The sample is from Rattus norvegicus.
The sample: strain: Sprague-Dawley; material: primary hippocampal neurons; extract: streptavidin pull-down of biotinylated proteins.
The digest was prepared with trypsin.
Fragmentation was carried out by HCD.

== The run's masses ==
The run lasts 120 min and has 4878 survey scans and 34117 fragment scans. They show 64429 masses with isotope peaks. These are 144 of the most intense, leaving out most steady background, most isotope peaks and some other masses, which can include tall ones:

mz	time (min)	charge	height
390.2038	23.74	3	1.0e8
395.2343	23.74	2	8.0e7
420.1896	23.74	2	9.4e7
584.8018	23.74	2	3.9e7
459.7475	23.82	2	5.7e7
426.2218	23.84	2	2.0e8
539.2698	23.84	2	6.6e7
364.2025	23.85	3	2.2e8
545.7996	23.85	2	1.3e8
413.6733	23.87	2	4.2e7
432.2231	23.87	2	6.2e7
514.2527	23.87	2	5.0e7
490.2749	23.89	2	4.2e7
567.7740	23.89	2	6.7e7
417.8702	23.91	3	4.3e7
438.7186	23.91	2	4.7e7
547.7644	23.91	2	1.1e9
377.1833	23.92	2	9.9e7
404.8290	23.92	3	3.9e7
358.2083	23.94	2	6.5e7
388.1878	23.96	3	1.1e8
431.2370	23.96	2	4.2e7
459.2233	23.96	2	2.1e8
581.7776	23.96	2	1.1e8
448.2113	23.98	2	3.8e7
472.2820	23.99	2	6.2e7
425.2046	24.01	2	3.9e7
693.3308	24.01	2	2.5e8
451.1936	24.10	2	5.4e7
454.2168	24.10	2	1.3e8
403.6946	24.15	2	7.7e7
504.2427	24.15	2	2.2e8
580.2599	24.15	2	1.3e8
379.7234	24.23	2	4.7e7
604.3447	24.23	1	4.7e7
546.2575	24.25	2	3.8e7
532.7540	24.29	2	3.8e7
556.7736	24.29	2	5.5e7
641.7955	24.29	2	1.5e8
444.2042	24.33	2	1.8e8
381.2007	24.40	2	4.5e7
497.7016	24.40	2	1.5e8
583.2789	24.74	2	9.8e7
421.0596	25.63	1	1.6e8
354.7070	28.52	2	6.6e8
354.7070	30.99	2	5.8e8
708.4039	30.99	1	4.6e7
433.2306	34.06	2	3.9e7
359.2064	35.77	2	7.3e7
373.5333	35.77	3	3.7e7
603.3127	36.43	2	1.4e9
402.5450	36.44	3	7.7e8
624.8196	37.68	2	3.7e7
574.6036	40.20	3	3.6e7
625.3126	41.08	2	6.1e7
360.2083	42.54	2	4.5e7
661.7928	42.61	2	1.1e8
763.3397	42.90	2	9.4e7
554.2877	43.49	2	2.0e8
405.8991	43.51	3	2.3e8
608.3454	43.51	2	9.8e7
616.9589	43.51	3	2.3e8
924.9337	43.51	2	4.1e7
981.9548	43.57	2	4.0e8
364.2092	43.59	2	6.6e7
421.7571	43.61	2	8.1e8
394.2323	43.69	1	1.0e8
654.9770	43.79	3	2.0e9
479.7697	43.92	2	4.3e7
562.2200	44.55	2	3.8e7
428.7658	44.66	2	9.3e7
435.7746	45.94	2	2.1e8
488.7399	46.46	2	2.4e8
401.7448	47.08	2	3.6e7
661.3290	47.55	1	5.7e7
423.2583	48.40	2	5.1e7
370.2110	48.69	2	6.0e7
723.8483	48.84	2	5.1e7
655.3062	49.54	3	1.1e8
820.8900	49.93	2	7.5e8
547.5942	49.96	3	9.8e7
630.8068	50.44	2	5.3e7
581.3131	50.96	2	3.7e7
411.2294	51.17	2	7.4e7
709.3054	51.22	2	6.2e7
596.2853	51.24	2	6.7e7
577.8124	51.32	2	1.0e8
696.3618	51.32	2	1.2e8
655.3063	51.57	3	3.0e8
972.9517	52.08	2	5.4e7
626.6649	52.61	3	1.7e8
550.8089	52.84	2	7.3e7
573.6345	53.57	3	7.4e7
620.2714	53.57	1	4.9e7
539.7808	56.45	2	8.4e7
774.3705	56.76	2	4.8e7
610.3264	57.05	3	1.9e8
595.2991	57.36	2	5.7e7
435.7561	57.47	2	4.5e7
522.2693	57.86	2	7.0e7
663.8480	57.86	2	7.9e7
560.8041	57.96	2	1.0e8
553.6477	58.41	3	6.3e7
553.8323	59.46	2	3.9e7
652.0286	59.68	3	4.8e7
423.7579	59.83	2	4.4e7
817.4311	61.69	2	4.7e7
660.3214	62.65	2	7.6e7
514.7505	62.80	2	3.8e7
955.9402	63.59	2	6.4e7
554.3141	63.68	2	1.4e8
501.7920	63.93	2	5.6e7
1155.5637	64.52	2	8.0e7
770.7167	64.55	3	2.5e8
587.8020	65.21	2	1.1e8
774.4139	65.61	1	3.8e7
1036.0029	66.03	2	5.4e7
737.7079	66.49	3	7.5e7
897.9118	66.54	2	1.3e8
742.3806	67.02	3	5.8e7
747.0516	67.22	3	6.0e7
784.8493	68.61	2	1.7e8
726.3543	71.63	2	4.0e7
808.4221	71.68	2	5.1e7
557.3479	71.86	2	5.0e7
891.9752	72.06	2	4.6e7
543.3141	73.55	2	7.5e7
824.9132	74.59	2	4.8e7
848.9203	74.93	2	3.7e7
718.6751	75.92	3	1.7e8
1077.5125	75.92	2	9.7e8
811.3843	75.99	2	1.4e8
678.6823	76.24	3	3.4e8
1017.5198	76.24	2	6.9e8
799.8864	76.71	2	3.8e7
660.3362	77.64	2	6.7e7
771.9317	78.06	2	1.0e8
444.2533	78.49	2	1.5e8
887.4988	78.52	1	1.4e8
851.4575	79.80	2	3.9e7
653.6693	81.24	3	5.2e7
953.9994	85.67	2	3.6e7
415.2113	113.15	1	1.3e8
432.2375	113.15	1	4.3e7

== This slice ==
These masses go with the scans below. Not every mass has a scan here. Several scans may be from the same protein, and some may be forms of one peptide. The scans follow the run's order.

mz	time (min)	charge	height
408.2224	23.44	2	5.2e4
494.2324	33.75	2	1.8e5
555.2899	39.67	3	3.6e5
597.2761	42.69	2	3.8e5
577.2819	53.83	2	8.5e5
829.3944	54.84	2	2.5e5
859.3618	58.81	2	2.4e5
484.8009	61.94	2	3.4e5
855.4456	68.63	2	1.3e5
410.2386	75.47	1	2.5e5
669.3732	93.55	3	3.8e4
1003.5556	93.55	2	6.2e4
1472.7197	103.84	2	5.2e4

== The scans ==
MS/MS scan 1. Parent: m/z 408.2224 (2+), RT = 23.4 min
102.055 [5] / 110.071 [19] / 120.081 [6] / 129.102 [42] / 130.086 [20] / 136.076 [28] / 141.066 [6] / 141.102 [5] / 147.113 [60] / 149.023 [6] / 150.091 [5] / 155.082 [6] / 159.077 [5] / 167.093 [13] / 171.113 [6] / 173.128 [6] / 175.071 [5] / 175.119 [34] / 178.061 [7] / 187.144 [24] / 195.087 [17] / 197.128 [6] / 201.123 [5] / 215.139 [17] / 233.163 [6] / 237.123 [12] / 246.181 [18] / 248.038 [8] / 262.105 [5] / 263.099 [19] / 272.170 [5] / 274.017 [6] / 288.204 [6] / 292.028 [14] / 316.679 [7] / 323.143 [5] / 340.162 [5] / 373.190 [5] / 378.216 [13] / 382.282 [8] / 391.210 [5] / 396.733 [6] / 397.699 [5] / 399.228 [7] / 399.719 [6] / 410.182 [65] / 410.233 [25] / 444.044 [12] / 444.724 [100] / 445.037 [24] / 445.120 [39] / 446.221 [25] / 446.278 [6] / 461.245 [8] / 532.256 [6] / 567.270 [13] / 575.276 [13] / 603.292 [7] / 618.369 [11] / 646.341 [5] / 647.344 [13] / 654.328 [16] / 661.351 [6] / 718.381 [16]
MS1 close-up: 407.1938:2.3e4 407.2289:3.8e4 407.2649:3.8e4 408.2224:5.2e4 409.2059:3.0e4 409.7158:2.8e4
Plausible peptides:
- PGSLAAGSR (confidence 55%)
From: Catenin delta 2 (Ctnnd2, F1M787), if the peptide is right
Peak labels: 155.08 [b2] | 175.12 [y1] | 373.19 [y4-NH3] | 461.25 [y5] | 661.35 [y7] | 718.38 [y8]

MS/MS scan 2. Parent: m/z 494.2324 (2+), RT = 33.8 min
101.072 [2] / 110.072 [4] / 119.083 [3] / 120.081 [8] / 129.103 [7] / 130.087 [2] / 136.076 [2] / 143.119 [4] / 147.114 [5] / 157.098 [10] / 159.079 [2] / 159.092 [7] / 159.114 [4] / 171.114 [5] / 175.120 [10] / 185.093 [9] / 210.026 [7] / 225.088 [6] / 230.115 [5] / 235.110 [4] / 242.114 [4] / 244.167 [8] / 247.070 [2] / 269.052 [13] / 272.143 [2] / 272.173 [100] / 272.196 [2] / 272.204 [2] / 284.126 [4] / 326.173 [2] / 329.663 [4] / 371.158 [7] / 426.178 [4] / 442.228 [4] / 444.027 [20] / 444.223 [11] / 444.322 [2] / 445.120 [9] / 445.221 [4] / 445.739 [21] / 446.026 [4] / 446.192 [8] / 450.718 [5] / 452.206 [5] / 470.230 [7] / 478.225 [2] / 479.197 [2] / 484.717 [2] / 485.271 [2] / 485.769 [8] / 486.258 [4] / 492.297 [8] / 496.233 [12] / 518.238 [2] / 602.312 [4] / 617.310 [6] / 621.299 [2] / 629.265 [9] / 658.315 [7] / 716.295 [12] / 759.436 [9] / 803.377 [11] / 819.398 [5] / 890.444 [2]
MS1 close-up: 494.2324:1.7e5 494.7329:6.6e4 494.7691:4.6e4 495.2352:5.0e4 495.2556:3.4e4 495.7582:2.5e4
Plausible peptides:
- SPGEVMDPR (confidence 99%)
From: Vang-like protein (Vangl1, A0A8I5ZRZ0)
Peak labels: 157.10 [a2] | 175.12 [y1] | 185.09 [b2] | 242.11 [b3] | 272.17 [y2] | 284.13 [int PGE] | 371.16 [b4] | 442.23 [a5] | 450.72 [y8²⁺] | 470.23 [b5] | 518.24 [y4] | 617.31 [y5] | 629.27 [int PGEVMD] | 716.30 [b7] | 803.38 [y7]

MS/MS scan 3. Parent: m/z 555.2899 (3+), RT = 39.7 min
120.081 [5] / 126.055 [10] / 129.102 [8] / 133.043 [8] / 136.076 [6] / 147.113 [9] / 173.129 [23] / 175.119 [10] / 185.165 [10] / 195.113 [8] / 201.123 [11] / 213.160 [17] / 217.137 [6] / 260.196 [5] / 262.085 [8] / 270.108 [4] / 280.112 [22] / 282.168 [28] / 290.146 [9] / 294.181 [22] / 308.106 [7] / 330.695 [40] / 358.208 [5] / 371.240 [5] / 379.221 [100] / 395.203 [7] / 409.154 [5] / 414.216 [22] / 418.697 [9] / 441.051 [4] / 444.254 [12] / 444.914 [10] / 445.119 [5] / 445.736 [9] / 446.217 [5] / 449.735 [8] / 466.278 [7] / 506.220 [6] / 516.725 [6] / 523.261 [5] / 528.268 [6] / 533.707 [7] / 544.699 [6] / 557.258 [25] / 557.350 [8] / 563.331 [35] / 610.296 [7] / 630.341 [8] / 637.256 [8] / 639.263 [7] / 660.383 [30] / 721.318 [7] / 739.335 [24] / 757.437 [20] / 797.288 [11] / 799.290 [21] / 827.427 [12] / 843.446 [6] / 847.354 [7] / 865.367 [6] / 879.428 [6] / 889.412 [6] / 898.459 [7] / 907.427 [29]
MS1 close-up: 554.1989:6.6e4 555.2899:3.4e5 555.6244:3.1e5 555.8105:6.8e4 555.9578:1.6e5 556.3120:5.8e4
Plausible peptides:
- SGHLAGSEPAPPPPPPR (confidence 99%)
From: Catenin delta 2 (Ctnnd2, F1M787)
Peak labels: 175.12 [y1] | 195.11 [int PP] | 282.17 [y5²⁺] | 330.70 [y6²⁺] | 379.22 [y7²⁺] | 395.20 [b4] | 418.70 [b9²⁺] | 466.28 [y4] | 523.26 [b6] | 563.33 [y5] | 610.30 [b7] | 660.38 [y6] | 739.34 [b8] | 757.44 [y7] | 879.43 [a10] | 889.41 [b10-H2O] | 907.43 [b10]

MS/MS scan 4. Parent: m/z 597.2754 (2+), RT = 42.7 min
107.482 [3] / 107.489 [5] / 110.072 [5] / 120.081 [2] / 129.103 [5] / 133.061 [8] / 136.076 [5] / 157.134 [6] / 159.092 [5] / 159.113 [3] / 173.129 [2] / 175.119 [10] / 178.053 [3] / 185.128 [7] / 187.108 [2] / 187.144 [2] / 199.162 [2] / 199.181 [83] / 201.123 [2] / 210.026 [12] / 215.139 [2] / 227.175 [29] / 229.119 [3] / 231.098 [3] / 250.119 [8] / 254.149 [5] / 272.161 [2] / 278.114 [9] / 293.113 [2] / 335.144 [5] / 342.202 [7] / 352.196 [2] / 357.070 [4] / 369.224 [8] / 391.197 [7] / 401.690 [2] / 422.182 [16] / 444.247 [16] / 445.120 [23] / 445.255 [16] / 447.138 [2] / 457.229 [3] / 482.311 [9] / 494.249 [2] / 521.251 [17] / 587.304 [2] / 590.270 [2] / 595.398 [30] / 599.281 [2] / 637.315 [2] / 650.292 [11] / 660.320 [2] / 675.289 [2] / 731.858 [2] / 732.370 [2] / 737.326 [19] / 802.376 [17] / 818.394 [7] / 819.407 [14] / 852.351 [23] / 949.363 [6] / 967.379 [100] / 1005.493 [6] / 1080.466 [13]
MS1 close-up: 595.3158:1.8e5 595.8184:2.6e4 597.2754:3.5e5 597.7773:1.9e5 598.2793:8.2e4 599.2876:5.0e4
Plausible peptides:
- LLDDSEVSC[Carbamidomethyl]R (confidence 99%)
From: FERM domain-containing protein 3 (Frmd3, A0A8I5ZT99)
Peak labels: 159.11 [int VS-CO] | 175.12 [y1] | 187.11 [int VS] | 199.18 [a2] | 201.12 [int LD-CO] | 227.18 [b2] | 229.12 [int LD] | 342.20 [b3] | 422.18 [y3] | 447.14 [int DDSE] | 457.23 [b4] | 521.25 [y4] | 650.29 [y5] | 737.33 [y6] | 852.35 [y7] | 949.36 [y8-H2O] | 967.38 [y8] | 1080.47 [y9]

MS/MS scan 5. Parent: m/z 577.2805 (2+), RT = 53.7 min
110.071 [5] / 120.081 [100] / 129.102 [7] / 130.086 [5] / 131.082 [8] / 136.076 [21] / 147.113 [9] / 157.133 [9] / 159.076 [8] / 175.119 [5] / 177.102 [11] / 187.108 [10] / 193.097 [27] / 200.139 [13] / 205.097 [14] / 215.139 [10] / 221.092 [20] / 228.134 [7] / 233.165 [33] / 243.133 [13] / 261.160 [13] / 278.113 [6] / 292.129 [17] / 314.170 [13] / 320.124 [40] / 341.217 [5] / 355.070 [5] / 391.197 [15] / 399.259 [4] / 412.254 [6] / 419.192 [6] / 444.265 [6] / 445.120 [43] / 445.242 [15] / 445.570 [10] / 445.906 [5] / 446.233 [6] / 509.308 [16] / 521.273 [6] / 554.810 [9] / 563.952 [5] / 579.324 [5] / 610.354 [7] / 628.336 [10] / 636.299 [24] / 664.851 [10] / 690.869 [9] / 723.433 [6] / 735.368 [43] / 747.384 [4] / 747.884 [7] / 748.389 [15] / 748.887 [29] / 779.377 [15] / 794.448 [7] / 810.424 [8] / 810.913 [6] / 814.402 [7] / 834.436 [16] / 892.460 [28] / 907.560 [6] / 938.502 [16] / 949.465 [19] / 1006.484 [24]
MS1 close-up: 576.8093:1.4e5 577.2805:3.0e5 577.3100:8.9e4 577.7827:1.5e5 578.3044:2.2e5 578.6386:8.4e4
Plausible peptides:
- FGDVVDC[Carbamidomethyl]TLK (confidence 99%)
From: Heterogeneous nuclear ribonucleoprotein D0 (Hnrnpd, Q9JJ54)
Peak labels: 120.08 [Imm-F] | 129.10 [y1-H2O] | 130.09 [y1-NH3] | 147.11 [y1] | 177.10 [a2] | 205.10 [b2] | 292.13 [a3] | 314.17 [int DVV] | 320.12 [b3] | 391.20 [a4] | 419.19 [b4] | 521.27 [y4] | 636.30 [y5] | 735.37 [y6] | 834.44 [y7] | 949.47 [y8] | 1006.48 [y9]

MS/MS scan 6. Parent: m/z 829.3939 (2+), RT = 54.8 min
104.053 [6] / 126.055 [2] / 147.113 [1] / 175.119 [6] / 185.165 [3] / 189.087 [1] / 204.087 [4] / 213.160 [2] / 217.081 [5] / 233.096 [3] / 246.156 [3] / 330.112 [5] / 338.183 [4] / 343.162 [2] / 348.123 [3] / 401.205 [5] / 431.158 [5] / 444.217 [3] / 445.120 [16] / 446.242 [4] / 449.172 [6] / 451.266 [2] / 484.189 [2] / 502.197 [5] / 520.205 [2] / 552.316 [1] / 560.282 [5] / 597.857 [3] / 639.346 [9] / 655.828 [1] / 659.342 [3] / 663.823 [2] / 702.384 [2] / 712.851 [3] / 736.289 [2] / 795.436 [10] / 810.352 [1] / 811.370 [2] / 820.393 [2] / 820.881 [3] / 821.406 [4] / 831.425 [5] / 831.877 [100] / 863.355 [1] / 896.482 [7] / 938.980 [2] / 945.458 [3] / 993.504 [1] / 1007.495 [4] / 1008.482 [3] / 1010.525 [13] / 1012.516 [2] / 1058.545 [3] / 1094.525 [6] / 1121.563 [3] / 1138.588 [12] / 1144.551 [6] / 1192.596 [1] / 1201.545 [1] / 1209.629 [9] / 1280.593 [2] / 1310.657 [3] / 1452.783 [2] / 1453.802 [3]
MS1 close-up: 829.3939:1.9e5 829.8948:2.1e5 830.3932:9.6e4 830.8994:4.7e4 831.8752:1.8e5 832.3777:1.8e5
Plausible peptides:
- DTMTAQNTGVSTLYR (confidence 99%)
From: Catenin delta 2 (Ctnnd2, F1M787)
Peak labels: 104.05 [Imm-M] | 175.12 [y1] | 189.09 [a2] | 217.08 [b2] | 330.11 [b3-H2O] | 338.18 [y2] | 348.12 [b3] | 431.16 [b4-H2O] | 449.17 [b4] | 451.27 [y3] | 502.20 [b5-H2O] | 520.21 [b5] | 552.32 [y4] | 639.35 [y5] | 712.85 [y13-NH3²⁺] | 795.44 [y7] | 820.39 [precursor-H2O²⁺] | 820.88 [precursor-NH3²⁺] | 863.36 [b8] | 896.48 [y8] | 993.50 [y9-NH3] | 1010.53 [y9] | 1121.56 [y10-NH3] | 1138.59 [y10] | 1192.60 [y11-NH3] | 1209.63 [y11] | 1310.66 [y12]

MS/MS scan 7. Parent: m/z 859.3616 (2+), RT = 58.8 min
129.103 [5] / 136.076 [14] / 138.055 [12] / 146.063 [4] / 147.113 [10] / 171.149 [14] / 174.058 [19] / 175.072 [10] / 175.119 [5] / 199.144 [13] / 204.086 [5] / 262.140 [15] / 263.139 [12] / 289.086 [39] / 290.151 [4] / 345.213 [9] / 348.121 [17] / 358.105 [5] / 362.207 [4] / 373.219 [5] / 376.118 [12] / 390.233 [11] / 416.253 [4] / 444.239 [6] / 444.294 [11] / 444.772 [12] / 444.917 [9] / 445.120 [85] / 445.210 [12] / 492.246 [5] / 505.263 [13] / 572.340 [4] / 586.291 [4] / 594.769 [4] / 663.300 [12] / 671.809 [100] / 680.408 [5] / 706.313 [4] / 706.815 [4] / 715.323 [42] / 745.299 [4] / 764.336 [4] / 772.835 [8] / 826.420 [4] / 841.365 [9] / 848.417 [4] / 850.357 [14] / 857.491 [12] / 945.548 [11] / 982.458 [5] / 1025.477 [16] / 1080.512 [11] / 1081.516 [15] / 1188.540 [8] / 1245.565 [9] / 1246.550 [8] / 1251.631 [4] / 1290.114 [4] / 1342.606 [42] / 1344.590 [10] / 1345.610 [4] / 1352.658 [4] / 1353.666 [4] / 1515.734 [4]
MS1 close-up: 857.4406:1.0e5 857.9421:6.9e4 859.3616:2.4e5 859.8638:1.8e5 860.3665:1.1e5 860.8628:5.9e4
Plausible peptides:
- [Acetyl]-MDSPGYNC[Carbamidomethyl]FVDKDK (confidence 99%)
From: TBC1 domain family member 24 (Tbc1d24, A0A0G2K5B0)
Peak labels: 129.10 [y1-H2O] | 136.08 [Imm-Y] | 146.06 [a1] | 147.11 [y1] | 174.06 [b1] | 262.14 [y2] | 289.09 [b2] | 348.12 [a3] | 358.11 [b3-H2O] | 376.12 [b3] | 390.23 [y3] | 505.26 [y4] | 594.77 [y9²⁺] | 663.30 [y11-NH3²⁺] | 671.81 [y11²⁺] | 706.31 [y12-H2O²⁺] | 706.82 [y12-NH3²⁺] | 715.32 [y12²⁺] | 764.34 [y13-NH3²⁺] | 772.84 [y13²⁺] | 850.36 [precursor-H2O²⁺] | 1025.48 [y8] | 1188.54 [y9] | 1245.57 [y10] | 1342.61 [y11]

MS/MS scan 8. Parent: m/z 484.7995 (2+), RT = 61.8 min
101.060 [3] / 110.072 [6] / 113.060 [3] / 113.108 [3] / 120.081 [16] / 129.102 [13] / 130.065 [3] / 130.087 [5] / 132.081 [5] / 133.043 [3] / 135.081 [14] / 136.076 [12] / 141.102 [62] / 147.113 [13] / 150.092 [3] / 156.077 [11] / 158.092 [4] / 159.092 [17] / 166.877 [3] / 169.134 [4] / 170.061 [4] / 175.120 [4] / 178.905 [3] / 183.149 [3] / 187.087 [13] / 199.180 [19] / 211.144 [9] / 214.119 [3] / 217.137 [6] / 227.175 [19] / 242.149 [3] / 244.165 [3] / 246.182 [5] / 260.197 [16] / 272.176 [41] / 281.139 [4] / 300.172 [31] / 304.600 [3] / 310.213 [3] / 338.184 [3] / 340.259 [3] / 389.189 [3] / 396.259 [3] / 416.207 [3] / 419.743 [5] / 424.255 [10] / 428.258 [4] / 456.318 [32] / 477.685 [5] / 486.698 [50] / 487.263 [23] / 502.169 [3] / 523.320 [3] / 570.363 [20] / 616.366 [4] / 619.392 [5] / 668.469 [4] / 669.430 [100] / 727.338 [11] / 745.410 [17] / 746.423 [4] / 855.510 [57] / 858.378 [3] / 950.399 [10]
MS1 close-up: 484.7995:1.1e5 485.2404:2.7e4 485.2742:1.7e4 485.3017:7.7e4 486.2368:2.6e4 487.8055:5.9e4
Plausible peptides:
- IWVNPLVK (confidence 99%)
From: FERM domain-containing protein 3 (Frmd3, A0A8I5ZT99)
Peak labels: 129.10 [y1-H2O] | 130.09 [y1-NH3] | 147.11 [y1] | 159.09 [Imm-W] | 183.15 [int PL-CO] | 211.14 [int PL] | 214.12 [int VN] | 246.18 [y2] | 272.18 [a2] | 300.17 [b2] | 310.21 [int PLV] | 419.74 [y7-NH3²⁺] | 424.26 [int VNPL] | 428.26 [y7²⁺] | 456.32 [y4] | 570.36 [y5] | 669.43 [y6] | 855.51 [y7]

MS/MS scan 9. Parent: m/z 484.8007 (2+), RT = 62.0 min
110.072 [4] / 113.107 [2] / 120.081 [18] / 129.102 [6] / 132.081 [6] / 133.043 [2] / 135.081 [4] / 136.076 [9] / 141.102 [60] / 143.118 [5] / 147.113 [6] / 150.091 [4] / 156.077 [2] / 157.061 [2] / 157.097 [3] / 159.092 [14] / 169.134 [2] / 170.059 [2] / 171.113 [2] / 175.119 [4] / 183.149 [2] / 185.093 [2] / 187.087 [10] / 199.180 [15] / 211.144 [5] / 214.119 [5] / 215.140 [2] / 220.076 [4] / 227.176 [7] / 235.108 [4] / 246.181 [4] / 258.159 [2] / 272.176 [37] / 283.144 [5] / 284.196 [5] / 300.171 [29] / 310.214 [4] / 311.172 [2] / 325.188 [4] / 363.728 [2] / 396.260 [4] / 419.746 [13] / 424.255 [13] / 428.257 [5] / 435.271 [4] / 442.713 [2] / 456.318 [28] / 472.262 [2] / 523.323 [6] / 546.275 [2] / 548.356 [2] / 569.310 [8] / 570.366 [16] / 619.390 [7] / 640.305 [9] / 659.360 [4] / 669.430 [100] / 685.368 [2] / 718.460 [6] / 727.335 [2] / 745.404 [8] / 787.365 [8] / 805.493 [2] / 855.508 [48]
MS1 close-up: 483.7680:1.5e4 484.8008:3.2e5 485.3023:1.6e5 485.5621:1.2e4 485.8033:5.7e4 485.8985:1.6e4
The same precursor as scan 8 and at about the same time. Recurring here: scan 8's b2, y1, y2, y4, y5, y6, y7 and y7²⁺.
Plausible peptides:
- IWVNPLVK (confidence 99%)
From: FERM domain-containing protein 3 (Frmd3, A0A8I5ZT99)
Peak labels: 129.10 [y1-H2O] | 147.11 [y1] | 159.09 [Imm-W] | 183.15 [int PL-CO] | 211.14 [int PL] | 214.12 [int VN] | 246.18 [y2] | 272.18 [a2] | 300.17 [b2] | 310.21 [int PLV] | 311.17 [int VNP] | 325.19 [int NPL] | 419.75 [y7-NH3²⁺] | 424.26 [int VNPL] | 428.26 [y7²⁺] | 456.32 [y4] | 570.37 [y5] | 669.43 [y6] | 855.51 [y7]

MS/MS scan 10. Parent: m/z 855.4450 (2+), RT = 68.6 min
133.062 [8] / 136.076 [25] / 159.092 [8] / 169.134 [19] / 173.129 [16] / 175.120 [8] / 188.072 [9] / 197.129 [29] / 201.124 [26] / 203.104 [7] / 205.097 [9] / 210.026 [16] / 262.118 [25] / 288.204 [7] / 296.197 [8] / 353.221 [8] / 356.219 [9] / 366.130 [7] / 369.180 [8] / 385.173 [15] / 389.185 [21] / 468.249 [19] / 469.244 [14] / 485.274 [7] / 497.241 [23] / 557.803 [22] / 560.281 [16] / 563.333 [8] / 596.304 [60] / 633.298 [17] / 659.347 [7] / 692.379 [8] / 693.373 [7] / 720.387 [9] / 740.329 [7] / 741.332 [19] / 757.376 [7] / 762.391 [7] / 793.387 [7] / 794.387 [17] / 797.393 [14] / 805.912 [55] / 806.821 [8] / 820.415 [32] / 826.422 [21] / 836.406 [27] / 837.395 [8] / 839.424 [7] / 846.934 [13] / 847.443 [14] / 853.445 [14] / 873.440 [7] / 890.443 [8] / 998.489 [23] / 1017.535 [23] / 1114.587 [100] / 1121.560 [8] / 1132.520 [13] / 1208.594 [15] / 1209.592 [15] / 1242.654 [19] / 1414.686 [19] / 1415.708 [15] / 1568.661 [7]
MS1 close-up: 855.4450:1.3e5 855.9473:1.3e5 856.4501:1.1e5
Plausible peptides:
- VPVGDQPPDIEFQIR (confidence 99%)
From: Dynamin-1 (Dnm1, P21575)
Peak labels: 169.13 [a2] | 175.12 [y1] | 197.13 [b2] | 288.20 [y2] | 296.20 [b3] | 353.22 [b4] | 369.18 [int PVGD] | 468.25 [b5] | 497.24 [int PVGDQ] | 557.80 [y9²⁺] | 563.33 [y4] | 596.30 [b6] | 692.38 [y5] | 757.38 [y13²⁺] | 797.39 [y14-NH3²⁺] | 805.91 [y14²⁺] | 846.93 [precursor-NH3²⁺] | 847.44 [precursor-NH3²⁺ 13C] | 1017.54 [y8] | 1114.59 [y9] | 1242.65 [y10] | 1414.69 [y12]

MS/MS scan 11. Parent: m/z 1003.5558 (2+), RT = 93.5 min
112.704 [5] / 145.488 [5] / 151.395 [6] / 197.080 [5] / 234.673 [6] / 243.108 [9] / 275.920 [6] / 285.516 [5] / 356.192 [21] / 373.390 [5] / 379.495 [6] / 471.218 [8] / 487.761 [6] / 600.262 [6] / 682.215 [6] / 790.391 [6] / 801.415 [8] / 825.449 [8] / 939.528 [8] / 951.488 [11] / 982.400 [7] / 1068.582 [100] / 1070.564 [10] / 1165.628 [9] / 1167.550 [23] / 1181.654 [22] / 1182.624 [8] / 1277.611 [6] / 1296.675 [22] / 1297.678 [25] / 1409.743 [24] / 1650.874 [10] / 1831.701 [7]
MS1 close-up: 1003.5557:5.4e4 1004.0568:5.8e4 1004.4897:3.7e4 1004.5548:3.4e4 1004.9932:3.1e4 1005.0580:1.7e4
Plausible peptides:
- GANIQLLDLPGIIEGAAQGR (confidence 90%)
From: Developmentally-regulated GTP-binding protein 2 (Drg2, A6HF46)
Peak labels: 243.11 [b3] | 356.19 [b4] | 801.42 [y8] | 825.45 [b8] | 939.53 [y18²⁺] | 1068.58 [y11] | 1181.65 [y12] | 1296.68 [y13] | 1297.68 [y13 13C]

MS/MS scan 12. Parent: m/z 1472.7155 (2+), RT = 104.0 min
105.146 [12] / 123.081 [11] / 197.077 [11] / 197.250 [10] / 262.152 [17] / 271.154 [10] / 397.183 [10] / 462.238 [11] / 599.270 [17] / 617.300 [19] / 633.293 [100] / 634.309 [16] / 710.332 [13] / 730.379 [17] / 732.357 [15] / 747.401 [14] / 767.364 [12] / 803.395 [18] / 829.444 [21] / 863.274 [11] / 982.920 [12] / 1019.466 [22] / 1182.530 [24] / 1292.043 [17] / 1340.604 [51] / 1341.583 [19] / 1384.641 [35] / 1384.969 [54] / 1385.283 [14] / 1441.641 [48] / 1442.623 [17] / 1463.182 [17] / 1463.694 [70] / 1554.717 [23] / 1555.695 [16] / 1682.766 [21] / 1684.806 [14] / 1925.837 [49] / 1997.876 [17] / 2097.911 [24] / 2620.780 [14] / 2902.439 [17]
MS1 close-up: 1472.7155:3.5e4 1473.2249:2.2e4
Plausible peptides: no confident match

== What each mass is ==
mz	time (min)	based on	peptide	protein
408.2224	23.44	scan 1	PGSLAAGSR (uncertain)	Ctnnd2, if the peptide is right
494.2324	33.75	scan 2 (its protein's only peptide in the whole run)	SPGEVMDPR	Vangl1 (rests on one peptide)
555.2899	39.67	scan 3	SGHLAGSEPAPPPPPPR	Ctnnd2
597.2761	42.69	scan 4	LLDDSEVSC[Carbamidomethyl]R	Frmd3
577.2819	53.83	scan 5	FGDVVDC[Carbamidomethyl]TLK	Hnrnpd
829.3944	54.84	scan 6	DTMTAQNTGVSTLYR	Ctnnd2
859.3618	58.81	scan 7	[Acetyl]-MDSPGYNC[Carbamidomethyl]FVDKDK	Tbc1d24
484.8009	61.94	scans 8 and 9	IWVNPLVK	Frmd3
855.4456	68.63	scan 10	VPVGDQPPDIEFQIR	Dnm1
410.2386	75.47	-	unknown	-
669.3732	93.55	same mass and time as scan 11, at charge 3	GANIQLLDLPGIIEGAAQGR	Drg2
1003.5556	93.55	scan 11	GANIQLLDLPGIIEGAAQGR	Drg2
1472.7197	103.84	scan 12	unknown	-

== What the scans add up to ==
- Scans 3 and 6: 2 peptides of Catenin delta 2 (Ctnnd2, F1M787). These scans cover residues 210-226 and 1133-1147 of its 1247 residues. Scan 1 may belong here too.
- Scans 4, 8 and 9: 2 peptides of FERM domain-containing protein 3 (Frmd3, A0A8I5ZT99). These scans cover residues 38-47 and 517-524 of its 595 residues.